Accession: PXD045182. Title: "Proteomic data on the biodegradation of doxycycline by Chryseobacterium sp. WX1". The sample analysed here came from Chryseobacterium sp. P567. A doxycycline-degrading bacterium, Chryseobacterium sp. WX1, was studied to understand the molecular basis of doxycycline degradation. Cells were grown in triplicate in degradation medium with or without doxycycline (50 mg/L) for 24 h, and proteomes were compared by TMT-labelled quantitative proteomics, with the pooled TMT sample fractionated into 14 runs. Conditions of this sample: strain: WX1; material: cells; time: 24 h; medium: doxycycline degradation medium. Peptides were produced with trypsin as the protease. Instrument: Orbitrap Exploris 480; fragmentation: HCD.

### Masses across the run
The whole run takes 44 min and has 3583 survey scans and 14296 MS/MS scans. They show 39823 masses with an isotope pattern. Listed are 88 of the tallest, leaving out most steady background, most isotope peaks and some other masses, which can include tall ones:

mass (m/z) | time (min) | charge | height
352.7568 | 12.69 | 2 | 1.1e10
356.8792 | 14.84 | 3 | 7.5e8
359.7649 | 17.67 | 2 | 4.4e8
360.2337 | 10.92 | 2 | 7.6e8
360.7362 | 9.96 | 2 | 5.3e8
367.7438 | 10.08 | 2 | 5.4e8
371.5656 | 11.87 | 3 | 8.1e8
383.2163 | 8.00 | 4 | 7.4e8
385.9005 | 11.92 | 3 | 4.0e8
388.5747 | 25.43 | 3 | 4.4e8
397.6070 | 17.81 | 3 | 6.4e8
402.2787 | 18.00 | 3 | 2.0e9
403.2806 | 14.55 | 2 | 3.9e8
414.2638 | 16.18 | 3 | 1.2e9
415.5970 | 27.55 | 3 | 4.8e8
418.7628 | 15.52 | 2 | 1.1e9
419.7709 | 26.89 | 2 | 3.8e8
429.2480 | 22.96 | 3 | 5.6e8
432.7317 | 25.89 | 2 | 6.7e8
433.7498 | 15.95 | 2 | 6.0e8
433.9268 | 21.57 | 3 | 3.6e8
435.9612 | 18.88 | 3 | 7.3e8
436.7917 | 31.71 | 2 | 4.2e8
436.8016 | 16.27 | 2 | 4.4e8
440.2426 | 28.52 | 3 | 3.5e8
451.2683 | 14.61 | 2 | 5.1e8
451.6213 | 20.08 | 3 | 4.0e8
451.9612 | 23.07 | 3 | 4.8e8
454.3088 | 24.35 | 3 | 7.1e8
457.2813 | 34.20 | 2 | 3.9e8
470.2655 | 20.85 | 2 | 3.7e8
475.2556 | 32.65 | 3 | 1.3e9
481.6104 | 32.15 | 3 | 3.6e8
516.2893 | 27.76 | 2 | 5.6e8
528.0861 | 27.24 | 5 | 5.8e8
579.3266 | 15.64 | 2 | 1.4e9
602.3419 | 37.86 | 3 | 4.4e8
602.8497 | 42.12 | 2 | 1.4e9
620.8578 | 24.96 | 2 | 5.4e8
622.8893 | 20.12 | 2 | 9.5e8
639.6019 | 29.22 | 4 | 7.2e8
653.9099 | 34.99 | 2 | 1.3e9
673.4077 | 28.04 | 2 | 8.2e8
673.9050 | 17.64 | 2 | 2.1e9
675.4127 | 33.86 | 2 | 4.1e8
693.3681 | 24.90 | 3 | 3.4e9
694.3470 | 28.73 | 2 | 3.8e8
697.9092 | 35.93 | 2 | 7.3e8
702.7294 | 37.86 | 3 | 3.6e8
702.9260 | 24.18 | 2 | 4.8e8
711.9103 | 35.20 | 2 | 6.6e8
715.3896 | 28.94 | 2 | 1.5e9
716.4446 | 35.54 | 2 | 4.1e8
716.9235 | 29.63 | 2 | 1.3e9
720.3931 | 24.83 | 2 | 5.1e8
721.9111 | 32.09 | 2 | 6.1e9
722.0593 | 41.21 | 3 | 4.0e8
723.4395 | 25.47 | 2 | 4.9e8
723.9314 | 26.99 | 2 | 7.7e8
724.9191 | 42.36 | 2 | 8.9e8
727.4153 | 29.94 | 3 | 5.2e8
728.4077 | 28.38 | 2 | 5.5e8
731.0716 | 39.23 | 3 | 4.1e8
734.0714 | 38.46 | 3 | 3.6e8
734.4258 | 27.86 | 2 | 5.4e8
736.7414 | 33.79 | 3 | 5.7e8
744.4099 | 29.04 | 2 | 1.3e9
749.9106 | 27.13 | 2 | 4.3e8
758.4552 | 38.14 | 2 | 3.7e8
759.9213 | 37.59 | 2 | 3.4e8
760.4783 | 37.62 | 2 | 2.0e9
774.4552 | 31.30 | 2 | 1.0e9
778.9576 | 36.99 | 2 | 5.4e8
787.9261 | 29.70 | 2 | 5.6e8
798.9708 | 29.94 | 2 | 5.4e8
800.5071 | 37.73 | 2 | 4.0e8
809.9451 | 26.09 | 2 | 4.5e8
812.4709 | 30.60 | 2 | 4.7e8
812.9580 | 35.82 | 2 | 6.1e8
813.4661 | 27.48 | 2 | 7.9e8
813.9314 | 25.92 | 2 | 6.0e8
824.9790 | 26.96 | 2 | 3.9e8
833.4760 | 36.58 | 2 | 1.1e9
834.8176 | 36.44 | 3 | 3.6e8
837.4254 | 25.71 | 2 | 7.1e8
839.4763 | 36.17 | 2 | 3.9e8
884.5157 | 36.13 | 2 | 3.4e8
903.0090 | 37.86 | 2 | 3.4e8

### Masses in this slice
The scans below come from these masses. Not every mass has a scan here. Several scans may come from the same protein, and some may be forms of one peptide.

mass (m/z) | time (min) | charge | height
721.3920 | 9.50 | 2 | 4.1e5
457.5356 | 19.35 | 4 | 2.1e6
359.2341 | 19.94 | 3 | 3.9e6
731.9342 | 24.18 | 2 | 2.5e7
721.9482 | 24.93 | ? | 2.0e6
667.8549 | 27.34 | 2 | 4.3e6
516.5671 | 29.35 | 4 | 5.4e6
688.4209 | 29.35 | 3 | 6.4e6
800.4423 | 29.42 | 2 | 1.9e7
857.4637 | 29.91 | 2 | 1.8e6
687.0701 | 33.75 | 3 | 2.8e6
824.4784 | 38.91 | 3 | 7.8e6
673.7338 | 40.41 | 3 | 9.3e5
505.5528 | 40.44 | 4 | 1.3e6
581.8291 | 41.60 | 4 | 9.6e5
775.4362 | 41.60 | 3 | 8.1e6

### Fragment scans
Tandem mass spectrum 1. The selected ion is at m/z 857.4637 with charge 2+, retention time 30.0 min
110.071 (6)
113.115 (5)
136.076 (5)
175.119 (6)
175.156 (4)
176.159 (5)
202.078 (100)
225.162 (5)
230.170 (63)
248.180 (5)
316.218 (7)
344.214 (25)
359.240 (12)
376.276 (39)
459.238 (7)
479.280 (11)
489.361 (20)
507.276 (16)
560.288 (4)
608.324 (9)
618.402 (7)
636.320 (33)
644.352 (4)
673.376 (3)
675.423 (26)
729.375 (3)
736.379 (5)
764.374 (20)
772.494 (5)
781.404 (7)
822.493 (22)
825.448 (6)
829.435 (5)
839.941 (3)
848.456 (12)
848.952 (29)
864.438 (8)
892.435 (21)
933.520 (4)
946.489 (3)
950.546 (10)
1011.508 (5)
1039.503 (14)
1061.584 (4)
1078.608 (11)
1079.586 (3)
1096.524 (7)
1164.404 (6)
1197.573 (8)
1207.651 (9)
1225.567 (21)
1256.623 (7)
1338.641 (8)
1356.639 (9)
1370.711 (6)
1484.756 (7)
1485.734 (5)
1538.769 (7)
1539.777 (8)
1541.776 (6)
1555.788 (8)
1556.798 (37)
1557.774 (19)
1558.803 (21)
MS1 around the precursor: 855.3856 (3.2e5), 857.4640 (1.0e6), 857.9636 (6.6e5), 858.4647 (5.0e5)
Identified fragments:
m/z 230.170: cleaved tag
m/z 376.276: y1
m/z 636.320: b3
m/z 848.952: precursor-NH3²⁺
m/z 675.423: y4
m/z 344.214: b1
m/z 822.493: y5
m/z 892.435: b5
m/z 1225.567: b8
m/z 764.374: b4
m/z 489.361: y2
m/z 507.276: b2
m/z 1039.503: b6
m/z 848.456: precursor-H2O²⁺
m/z 1078.608: y7
m/z 479.280: a2
m/z 950.546: y6
m/z 1207.651: y8
m/z 608.324: a3
m/z 864.438: a5
m/z 1338.641: b9
m/z 1197.573: a8
m/z 316.218: a1
m/z 1096.524: b7
m/z 618.402: y3
m/z 1370.711: y9
m/z 136.076: imm(Y)
m/z 736.379: a4
m/z 1011.508: a6
m/z 933.520: y6-NH3
m/z 1061.584: y7-NH3
Rank 1: [+229.1629]-NYEQQFGEIK[+229.1629]
Confidence: confident
Source protein: DUF3467 domain-containing protein (EG352_12245, A0A1Z3W4W6, Chryseobacterium indologenes)

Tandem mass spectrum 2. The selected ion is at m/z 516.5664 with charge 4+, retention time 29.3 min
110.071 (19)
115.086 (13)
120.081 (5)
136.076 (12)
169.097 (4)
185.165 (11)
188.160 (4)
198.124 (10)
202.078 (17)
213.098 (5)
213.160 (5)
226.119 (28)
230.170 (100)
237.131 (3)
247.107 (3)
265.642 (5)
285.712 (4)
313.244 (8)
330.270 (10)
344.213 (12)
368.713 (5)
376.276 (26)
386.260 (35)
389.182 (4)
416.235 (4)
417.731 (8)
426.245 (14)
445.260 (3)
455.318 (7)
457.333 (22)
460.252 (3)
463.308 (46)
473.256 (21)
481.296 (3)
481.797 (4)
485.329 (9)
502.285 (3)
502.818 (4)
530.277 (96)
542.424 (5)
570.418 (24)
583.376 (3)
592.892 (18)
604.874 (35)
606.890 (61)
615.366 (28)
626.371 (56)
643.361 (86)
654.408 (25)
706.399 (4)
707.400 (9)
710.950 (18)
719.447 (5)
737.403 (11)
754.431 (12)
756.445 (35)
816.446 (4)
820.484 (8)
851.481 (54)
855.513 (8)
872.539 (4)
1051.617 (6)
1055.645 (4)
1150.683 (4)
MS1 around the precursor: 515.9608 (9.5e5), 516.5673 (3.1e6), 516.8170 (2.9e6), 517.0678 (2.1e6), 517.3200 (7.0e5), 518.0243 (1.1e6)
Identified fragments:
m/z 230.170: cleaved tag
m/z 530.277: b3
m/z 643.361: b4
m/z 606.890: b7²⁺
m/z 626.371: y3
m/z 851.481: y5
m/z 463.308: y2
m/z 756.445: b5
m/z 604.874: y6²⁺
m/z 226.119: internal PQ
m/z 615.366: a4
m/z 376.276: y1
m/z 654.408: y7²⁺
m/z 570.418: internal LVK[+229.1629]
m/z 457.333: internal VK[+229.1629]
m/z 473.256: b2
m/z 710.950: y8²⁺
m/z 426.245: y5²⁺
m/z 344.213: b1
m/z 136.076: imm(Y)
m/z 754.431: y4
m/z 737.403: y4-NH3
m/z 185.165: internal LV-CO
m/z 198.124: internal PQ-CO
m/z 417.731: y5-NH3²⁺
m/z 855.513: b6
m/z 455.318: internal K[+229.1629]P
m/z 368.713: y4-H2O²⁺
m/z 213.160: internal LV
m/z 719.447: b9²⁺
m/z 389.182: internal PQY
m/z 445.260: a2
m/z 583.376: internal K[+229.1629]PQ
m/z 502.285: a3
Rank 1: [+229.1629]-NEGILVK[+229.1629]PQYSK[+229.1629]
Confidence: confident
Source protein: Exonuclease domain-containing protein (CRDW_34300, A0ABN7CHZ9, Chryseobacterium gambrini)

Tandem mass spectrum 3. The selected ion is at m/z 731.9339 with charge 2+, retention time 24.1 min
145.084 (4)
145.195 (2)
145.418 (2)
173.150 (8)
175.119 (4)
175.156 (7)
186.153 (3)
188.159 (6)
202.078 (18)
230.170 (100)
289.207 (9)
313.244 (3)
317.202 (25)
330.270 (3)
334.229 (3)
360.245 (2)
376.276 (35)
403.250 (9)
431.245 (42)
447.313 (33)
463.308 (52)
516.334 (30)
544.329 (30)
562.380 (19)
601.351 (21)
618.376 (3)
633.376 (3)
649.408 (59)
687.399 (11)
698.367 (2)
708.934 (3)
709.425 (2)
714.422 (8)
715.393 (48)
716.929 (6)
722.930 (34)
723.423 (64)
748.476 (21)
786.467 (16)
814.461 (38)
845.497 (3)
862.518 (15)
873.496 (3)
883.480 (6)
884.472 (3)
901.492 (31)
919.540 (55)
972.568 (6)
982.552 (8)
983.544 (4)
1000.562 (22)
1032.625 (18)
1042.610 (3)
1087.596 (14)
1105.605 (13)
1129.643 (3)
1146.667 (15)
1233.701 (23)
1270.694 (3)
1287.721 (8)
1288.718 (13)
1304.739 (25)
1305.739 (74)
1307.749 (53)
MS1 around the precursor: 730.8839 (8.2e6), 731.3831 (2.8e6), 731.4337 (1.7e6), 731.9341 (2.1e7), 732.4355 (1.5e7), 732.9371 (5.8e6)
Identified fragments:
m/z 230.170: cleaved tag
m/z 723.423: precursor-NH3²⁺
m/z 649.408: y4
m/z 919.540: y7
m/z 463.308: y2
m/z 715.393: b5
m/z 431.245: b2
m/z 814.461: b6
m/z 376.276: y1
m/z 722.930: precursor-H2O²⁺
m/z 901.492: b7
m/z 544.329: b3
m/z 516.334: a3
m/z 317.202: b1
m/z 1000.562: b8
m/z 748.476: y5
m/z 601.351: b4
m/z 562.380: y3
m/z 1032.625: y8
m/z 786.467: a6
m/z 862.518: y6
m/z 1146.667: y9
m/z 1087.596: b9
m/z 687.399: a5
m/z 289.207: a1
m/z 403.250: a2
m/z 982.552: b8-H2O
m/z 972.568: a8
m/z 883.480: b7-H2O
m/z 983.544: b8-NH3
m/z 845.497: y6-NH3
m/z 884.472: b7-NH3
m/z 1129.643: y9-NH3
m/z 873.496: a7
m/z 698.367: b5-NH3
Rank 1: [+229.1629]-SNLGNVSVSK[+229.1629]
Confidence: confident
Source protein: Peptidase M23 (EU348_19870, A0A411DSK9, Chryseobacterium indologenes)

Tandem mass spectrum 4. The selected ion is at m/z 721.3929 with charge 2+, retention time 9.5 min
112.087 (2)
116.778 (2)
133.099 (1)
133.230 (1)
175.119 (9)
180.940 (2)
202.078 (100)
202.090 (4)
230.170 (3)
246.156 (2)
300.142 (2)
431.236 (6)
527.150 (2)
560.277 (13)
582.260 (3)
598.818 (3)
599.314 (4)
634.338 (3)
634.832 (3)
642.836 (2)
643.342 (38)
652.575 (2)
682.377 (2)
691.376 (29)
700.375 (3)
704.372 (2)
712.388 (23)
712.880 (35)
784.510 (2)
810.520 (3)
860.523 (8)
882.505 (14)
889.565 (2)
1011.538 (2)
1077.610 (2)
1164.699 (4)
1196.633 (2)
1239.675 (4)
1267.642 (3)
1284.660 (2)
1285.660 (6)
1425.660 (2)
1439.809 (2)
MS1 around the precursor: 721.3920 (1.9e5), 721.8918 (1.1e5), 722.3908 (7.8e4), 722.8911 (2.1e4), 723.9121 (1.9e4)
Identified fragments:
m/z 712.880: precursor-NH3²⁺
m/z 712.388: precursor-H2O²⁺
m/z 882.505: b4
m/z 560.277: y5
m/z 175.119: y1
m/z 431.236: y4
m/z 599.314: b7²⁺ isotope
m/z 598.818: b7²⁺
m/z 634.338: b8²⁺
m/z 230.170: cleaved tag
m/z 246.156: y2
m/z 112.087: imm(R-NH3)
m/z 1196.633: b7
m/z 1011.538: b5
Rank 1: [+229.1629]-K[+229.1629]ASDEANAR with a sodium ion in place of a proton (+21.982 Da); the site is not settled
Confidence: probable
Source protein: Peptidase M23 (EU348_19870, A0A411DSK9, Chryseobacterium indologenes)

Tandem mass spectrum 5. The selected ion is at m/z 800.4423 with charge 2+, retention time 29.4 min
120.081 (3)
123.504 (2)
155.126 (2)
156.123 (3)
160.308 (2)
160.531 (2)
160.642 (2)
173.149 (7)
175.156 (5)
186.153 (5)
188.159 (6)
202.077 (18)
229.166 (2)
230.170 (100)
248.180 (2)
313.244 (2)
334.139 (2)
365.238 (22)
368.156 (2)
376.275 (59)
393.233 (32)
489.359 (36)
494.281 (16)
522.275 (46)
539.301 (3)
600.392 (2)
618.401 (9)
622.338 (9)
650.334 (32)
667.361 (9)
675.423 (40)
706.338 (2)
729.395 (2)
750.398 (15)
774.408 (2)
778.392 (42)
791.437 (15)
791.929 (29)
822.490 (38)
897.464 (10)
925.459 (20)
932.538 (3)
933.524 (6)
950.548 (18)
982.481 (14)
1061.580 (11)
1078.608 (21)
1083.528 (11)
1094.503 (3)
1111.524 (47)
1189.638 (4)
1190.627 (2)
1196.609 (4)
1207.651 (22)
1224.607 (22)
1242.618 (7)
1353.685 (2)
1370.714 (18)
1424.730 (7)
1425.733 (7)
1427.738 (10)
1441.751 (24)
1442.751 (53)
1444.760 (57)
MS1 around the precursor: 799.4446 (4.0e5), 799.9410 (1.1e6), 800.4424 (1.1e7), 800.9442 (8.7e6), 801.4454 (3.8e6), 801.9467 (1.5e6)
Against scan 1, this peptide measures about 114.04 Da lighter. The peaks in common include scan 1's y1, y2, y3, y4, y5, y6, y7 and y8. Moved by the same mass: scan 1's b2 to 393.233 (b1 here), b3 to 522.275 (b2 here), b4 to 650.334 (b3 here), b5 to 778.392 (b4 here), b6 to 925.459 (b5 here).
Identified fragments:
m/z 230.170: cleaved tag
m/z 376.275: y1
m/z 1111.524: b7
m/z 522.275: b2
m/z 778.392: b4
m/z 675.423: y4
m/z 822.490: y5
m/z 489.359: y2
m/z 650.334: b3
m/z 393.233: b1
m/z 791.929: precursor-NH3²⁺
m/z 1224.607: b8
m/z 1207.651: y8
m/z 365.238: a1
m/z 1078.608: y7
m/z 925.459: b5
m/z 950.548: y6
m/z 494.281: a2
m/z 750.398: a4
m/z 791.437: precursor-H2O²⁺
m/z 982.481: b6
m/z 1083.528: a7
m/z 1061.580: y7-NH3
m/z 897.464: a5
m/z 618.401: y3
m/z 622.338: a3
m/z 933.524: y6-NH3
m/z 1196.609: a8
m/z 1189.638: y8-H2O
m/z 932.538: y6-H2O
m/z 1094.503: b7-NH3
m/z 120.081: imm(F)
m/z 1190.627: y8-NH3
m/z 600.392: y3-H2O
m/z 334.139: internal FGE
Rank 1: [+229.1629]-YEQQFGEIK[+229.1629]
Confidence: confident
Source protein: DUF3467 domain-containing protein (EG352_12245, A0A1Z3W4W6, Chryseobacterium indologenes)

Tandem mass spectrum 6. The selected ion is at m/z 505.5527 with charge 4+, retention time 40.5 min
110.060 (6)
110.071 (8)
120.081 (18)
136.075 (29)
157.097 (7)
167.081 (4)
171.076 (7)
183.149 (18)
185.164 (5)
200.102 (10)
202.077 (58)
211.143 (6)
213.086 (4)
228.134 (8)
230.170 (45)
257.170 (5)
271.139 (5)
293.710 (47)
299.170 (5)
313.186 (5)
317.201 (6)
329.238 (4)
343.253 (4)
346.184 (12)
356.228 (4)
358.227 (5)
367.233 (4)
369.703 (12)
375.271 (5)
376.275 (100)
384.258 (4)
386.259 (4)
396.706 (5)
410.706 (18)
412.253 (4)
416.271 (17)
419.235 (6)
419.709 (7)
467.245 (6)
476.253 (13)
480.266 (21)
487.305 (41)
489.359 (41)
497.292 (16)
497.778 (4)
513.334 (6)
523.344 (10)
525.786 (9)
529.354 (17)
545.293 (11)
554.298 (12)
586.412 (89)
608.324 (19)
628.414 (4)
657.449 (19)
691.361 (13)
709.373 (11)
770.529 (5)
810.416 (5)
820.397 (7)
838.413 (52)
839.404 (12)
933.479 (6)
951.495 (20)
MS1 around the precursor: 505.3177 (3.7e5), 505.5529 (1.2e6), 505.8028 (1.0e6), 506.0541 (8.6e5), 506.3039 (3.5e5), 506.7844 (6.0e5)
Identified fragments:
m/z 376.275: y1
m/z 586.412: y3
m/z 838.413: b5
m/z 293.710: y3²⁺
m/z 230.170: cleaved tag
m/z 489.359: y2
m/z 136.075: imm(Y)
m/z 480.266: b2
m/z 951.495: b6
m/z 657.449: y4
m/z 608.324: b3
m/z 183.149: internal PL-CO
m/z 691.361: b4-H2O
m/z 709.373: b4
m/z 200.102: internal GAA
m/z 228.134: internal VGA
m/z 820.397: b5-H2O
m/z 157.097: internal VG
m/z 317.201: b1
m/z 933.479: b6-H2O
m/z 211.143: internal PL
m/z 810.416: a5
m/z 313.186: internal GAAL
m/z 770.529: y5
m/z 299.170: internal VGAA
Rank 1: [+229.1629]-SYQTEIVGAALAPLK[+229.1629]
Confidence: confident
Source protein: TonB-dependent siderophore receptor (EU348_12360, A0A411DNI3, Chryseobacterium indologenes)

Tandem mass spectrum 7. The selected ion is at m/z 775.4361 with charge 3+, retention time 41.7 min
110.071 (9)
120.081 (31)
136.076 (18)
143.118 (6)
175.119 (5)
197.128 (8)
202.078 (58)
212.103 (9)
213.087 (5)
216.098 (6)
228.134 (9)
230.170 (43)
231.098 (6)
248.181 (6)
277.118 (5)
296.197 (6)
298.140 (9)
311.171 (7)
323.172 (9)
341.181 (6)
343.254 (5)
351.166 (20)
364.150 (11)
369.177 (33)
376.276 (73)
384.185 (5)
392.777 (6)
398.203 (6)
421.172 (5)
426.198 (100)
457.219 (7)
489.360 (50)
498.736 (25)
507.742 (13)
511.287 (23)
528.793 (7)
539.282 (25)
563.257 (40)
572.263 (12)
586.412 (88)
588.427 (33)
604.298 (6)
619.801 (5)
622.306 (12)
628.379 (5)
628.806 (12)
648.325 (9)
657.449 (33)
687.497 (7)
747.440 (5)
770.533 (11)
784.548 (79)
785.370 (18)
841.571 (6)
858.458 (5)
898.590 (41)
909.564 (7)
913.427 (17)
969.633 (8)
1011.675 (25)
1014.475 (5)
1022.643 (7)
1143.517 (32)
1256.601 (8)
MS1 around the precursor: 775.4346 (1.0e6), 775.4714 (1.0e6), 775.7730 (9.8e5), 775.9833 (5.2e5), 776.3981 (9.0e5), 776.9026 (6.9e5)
Against scan 6, the neutral mass is about 305.10 Da heavier. Recurring here: scan 6's y1, y2, y3, y4 and y5. Shifted by that mass: that scan's b1 to 622.306 (b4 here), b2 to 785.370 (b5 here), b3 to 913.427 (b6 here), b4 to 1014.475 (b7 here), b5 to 1143.517 (b8 here).
Identified fragments:
m/z 586.412: y3
m/z 376.276: y1
m/z 489.360: y2
m/z 230.170: cleaved tag
m/z 657.449: y4
m/z 1143.517: b8
m/z 785.370: b5
m/z 136.076: imm(Y)
m/z 913.427: b6
m/z 622.306: b4
m/z 770.533: y5
m/z 228.134: internal VGA
m/z 969.633: y8
m/z 1256.601: b9
m/z 604.298: b4-H2O
m/z 841.571: y6
m/z 1014.475: b7
Rank 1: [+229.1629]-MSSSYQTEIVGAALAPLK[+229.1629]
Confidence: probable
Source protein: TonB-dependent siderophore receptor (EU348_12360, A0A411DNI3, Chryseobacterium indologenes)

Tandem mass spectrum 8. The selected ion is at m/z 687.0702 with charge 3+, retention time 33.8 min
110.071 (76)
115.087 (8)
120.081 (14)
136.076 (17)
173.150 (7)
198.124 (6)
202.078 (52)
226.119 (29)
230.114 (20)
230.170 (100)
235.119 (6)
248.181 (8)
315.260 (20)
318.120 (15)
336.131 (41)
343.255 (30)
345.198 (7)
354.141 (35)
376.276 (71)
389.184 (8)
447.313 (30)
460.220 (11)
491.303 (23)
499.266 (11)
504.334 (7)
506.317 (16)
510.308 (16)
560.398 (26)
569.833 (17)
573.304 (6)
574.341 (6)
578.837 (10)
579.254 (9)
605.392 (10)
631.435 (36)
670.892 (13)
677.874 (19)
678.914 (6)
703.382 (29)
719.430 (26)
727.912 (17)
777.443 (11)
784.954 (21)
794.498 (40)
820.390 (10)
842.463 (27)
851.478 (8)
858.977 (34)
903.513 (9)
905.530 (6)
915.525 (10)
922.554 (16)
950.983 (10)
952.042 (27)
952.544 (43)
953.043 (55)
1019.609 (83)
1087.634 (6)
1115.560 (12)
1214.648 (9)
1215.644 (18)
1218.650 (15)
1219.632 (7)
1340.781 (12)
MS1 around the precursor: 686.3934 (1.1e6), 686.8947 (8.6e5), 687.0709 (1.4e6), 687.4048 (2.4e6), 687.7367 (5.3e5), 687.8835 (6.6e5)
Identified fragments:
m/z 230.170: cleaved tag
m/z 376.276: y1
m/z 858.977: y13²⁺
m/z 343.255: b1
m/z 703.382: y4
m/z 842.463: b13²⁺
m/z 719.430: b4
m/z 491.303: y2
m/z 784.954: b12²⁺
m/z 315.260: a1
m/z 136.076: imm(Y)
m/z 727.912: y11²⁺
m/z 506.317: b2
m/z 670.892: y10²⁺
m/z 1340.781: y10
m/z 777.443: y12²⁺
m/z 605.392: b3
m/z 903.513: b6
m/z 678.914: b10²⁺
m/z 1087.634: b8
Rank 1: [+229.1629]-IYVNPSIAIRPDDK[+229.1629]
Confidence: confident
Source protein: TonB-dependent siderophore receptor (EU348_12360, A0A411DNI3, Chryseobacterium indologenes)

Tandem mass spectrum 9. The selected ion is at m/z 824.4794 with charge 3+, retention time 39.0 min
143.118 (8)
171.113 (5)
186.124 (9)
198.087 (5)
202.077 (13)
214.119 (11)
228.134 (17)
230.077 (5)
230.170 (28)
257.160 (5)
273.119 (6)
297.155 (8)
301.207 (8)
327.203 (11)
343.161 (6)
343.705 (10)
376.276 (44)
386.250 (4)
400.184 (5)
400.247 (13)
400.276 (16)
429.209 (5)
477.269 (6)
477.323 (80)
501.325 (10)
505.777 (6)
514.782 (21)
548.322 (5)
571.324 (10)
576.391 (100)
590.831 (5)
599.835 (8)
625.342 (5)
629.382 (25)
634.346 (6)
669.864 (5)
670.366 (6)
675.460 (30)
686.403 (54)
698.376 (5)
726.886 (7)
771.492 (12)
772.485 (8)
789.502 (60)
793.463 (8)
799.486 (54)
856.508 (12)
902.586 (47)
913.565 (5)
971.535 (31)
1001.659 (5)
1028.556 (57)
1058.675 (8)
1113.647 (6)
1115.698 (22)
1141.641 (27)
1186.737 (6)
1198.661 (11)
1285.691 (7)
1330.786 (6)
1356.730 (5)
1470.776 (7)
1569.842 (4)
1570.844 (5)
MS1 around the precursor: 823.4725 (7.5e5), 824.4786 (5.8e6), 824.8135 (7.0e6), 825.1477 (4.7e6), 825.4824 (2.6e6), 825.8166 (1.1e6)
Identified fragments:
m/z 576.391: y3
m/z 477.323: y2
m/z 789.502: y5
m/z 1028.556: b9
m/z 799.486: b6
m/z 686.403: b5
m/z 902.586: y6
m/z 376.276: y1
m/z 971.535: b8
m/z 675.460: y4
m/z 230.170: cleaved tag
m/z 1141.641: b10
m/z 629.382: b4
m/z 1115.698: y9
m/z 228.134: internal IN
m/z 400.276: b2
m/z 856.508: b7
m/z 771.492: y5-H2O
m/z 327.203: internal VIN
m/z 1198.661: b11
m/z 214.119: internal NV
m/z 501.325: b3
m/z 186.124: internal NV-CO
m/z 1058.675: y8
m/z 301.207: b1
m/z 143.118: internal GI-CO
m/z 1470.776: b15
m/z 1285.691: b12
m/z 1330.786: y12
m/z 1186.737: y10
m/z 1113.647: a10
m/z 343.161: internal GIGD
m/z 273.119: internal GSAG
m/z 230.077: internal GDG
m/z 1570.844: b16 isotope
m/z 1001.659: y7
m/z 1356.730: b13
m/z 171.113: internal GI
m/z 1569.842: b16
m/z 386.250: y5-H2O²⁺
Rank 1: [+229.1629]-AVTQGIGDGLGSAGGVINVVTK[+229.1629]
Confidence: confident
Source protein: TonB-dependent siderophore receptor (EU348_12360, A0A411DNI3, Chryseobacterium indologenes)

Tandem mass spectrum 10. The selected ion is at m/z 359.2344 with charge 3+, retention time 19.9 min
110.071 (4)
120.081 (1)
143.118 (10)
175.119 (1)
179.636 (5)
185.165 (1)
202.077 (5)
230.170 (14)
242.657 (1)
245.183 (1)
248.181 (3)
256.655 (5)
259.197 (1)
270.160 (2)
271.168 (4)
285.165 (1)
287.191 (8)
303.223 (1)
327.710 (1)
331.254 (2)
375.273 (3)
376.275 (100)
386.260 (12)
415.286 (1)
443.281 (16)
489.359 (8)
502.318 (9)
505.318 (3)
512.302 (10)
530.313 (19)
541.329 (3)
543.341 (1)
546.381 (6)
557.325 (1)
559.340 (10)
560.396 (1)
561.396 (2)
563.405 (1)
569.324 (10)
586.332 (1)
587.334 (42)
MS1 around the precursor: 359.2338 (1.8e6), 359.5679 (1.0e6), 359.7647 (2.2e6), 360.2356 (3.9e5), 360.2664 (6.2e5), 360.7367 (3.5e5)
Identified fragments:
m/z 376.275: y1
m/z 587.334: b5
m/z 530.313: b4
m/z 443.281: b3
m/z 230.170: cleaved tag
m/z 386.260: b2
m/z 559.340: a5
m/z 569.324: b5-H2O
m/z 512.302: b4-H2O
m/z 502.318: a4
m/z 489.359: y2
m/z 287.191: b1
m/z 546.381: y3
m/z 245.183: y2²⁺
m/z 415.286: a3
m/z 259.197: a1
Rank 1: [+229.1629]-GVGSGIK[+229.1629]
Confidence: probable
Source protein: Sec-independent protein translocase protein TatA (tatA, A0A0N0ZT71, Chryseobacterium indologenes)

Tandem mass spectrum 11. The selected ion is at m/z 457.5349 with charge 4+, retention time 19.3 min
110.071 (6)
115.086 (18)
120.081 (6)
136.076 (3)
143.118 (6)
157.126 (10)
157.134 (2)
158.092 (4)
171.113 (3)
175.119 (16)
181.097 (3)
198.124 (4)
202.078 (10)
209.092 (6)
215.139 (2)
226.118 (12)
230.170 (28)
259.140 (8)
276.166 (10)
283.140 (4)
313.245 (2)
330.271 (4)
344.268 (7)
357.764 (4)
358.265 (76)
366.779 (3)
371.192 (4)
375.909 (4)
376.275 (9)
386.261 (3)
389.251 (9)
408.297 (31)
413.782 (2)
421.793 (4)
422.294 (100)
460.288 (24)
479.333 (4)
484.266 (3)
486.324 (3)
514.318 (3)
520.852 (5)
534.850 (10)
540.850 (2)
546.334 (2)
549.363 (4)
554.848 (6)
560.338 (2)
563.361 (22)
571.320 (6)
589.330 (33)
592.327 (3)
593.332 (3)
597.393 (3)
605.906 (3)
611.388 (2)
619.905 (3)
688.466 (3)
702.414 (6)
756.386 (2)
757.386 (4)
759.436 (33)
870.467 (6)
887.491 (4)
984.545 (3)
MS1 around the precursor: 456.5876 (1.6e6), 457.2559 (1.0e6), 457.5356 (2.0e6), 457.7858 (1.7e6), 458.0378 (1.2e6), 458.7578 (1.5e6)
Identified fragments:
m/z 422.294: b3²⁺
m/z 358.265: b1
m/z 759.436: y7
m/z 589.330: y5
m/z 230.170: cleaved tag
m/z 460.288: y4
m/z 563.361: b6²⁺
m/z 175.119: y1
m/z 226.118: internal QP
m/z 276.166: y2
m/z 534.850: b5²⁺
m/z 389.251: y3
m/z 259.140: y2-NH3
m/z 143.118: internal GL-CO
m/z 571.320: y5-H2O
m/z 702.414: y6
m/z 870.467: y8-NH3
m/z 554.848: b6-NH3²⁺
m/z 283.140: internal PQG
m/z 887.491: y8
m/z 158.092: y1-NH3
m/z 330.271: a1
m/z 375.909: b6³⁺
m/z 198.124: internal QP-CO
m/z 371.192: internal GLEA
m/z 984.545: y9
m/z 484.266: y9-NH3²⁺
m/z 171.113: internal GL
m/z 486.324: internal K[+229.1629]Q
m/z 619.905: b7²⁺
m/z 215.139: internal IT
m/z 611.388: b7-NH3²⁺
m/z 413.782: b3-NH3²⁺
Rank 1: [+229.1629]-KK[+229.1629]QPQGLEAITR
Confidence: probable
Source protein: TonB-dependent siderophore receptor (EU348_12360, A0A411DNI3, Chryseobacterium indologenes)

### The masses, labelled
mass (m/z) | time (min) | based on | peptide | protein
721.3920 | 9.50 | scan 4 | [+229.1629]-K[+229.1629]ASDEANAR + a sodium ion in place of a proton (+21.982 Da) (site open) | Peptidase M23 (A0A411DSK9)
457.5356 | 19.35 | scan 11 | [+229.1629]-KK[+229.1629]QPQGLEAITR | TonB-dependent siderophore receptor (A0A411DNI3)
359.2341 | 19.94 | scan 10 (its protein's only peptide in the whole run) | [+229.1629]-GVGSGIK[+229.1629] | tatA (rests on one peptide)
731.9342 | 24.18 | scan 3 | [+229.1629]-SNLGNVSVSK[+229.1629] | Peptidase M23 (A0A411DSK9)
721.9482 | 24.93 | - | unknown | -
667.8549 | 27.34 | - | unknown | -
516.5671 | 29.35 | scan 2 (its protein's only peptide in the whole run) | [+229.1629]-NEGILVK[+229.1629]PQYSK[+229.1629] | Exonuclease domain-containing protein (A0ABN7CHZ9) (rests on one peptide)
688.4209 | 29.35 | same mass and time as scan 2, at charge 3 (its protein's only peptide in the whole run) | [+229.1629]-NEGILVK[+229.1629]PQYSK[+229.1629] | Exonuclease domain-containing protein (A0ABN7CHZ9) (rests on one peptide)
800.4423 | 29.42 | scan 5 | [+229.1629]-YEQQFGEIK[+229.1629] | DUF3467 domain-containing protein (A0A1Z3W4W6)
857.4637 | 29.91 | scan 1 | [+229.1629]-NYEQQFGEIK[+229.1629] | DUF3467 domain-containing protein (A0A1Z3W4W6)
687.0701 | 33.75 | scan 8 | [+229.1629]-IYVNPSIAIRPDDK[+229.1629] | TonB-dependent siderophore receptor (A0A411DNI3)
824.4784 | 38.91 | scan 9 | [+229.1629]-AVTQGIGDGLGSAGGVINVVTK[+229.1629] | TonB-dependent siderophore receptor (A0A411DNI3)
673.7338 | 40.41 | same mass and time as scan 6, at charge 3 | [+229.1629]-SYQTEIVGAALAPLK[+229.1629] | TonB-dependent siderophore receptor (A0A411DNI3)
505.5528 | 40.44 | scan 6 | [+229.1629]-SYQTEIVGAALAPLK[+229.1629] | TonB-dependent siderophore receptor (A0A411DNI3)
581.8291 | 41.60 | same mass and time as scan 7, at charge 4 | [+229.1629]-MSSSYQTEIVGAALAPLK[+229.1629] | TonB-dependent siderophore receptor (A0A411DNI3)
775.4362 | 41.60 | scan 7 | [+229.1629]-MSSSYQTEIVGAALAPLK[+229.1629] | TonB-dependent siderophore receptor (A0A411DNI3)

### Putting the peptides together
- Scans 1 and 5: 2 peptides of DUF3467 domain-containing protein (EG352_12245, A0A1Z3W4W6, Chryseobacterium indologenes). These scans cover residues 78-87 of its 101 residues.
- Scans 3 and 4: 2 peptides of Peptidase M23 (EU348_19870, A0A411DSK9, Chryseobacterium indologenes). These scans cover residues 332-340 and 469-478 of its 520 residues.
- Scans 6, 7, 8, 9 and 11: 5 peptides of TonB-dependent siderophore receptor (EU348_12360, A0A411DNI3, Chryseobacterium indologenes). These scans cover residues 42-53, 148-169, 228-241 and 314-331 of its 723 residues.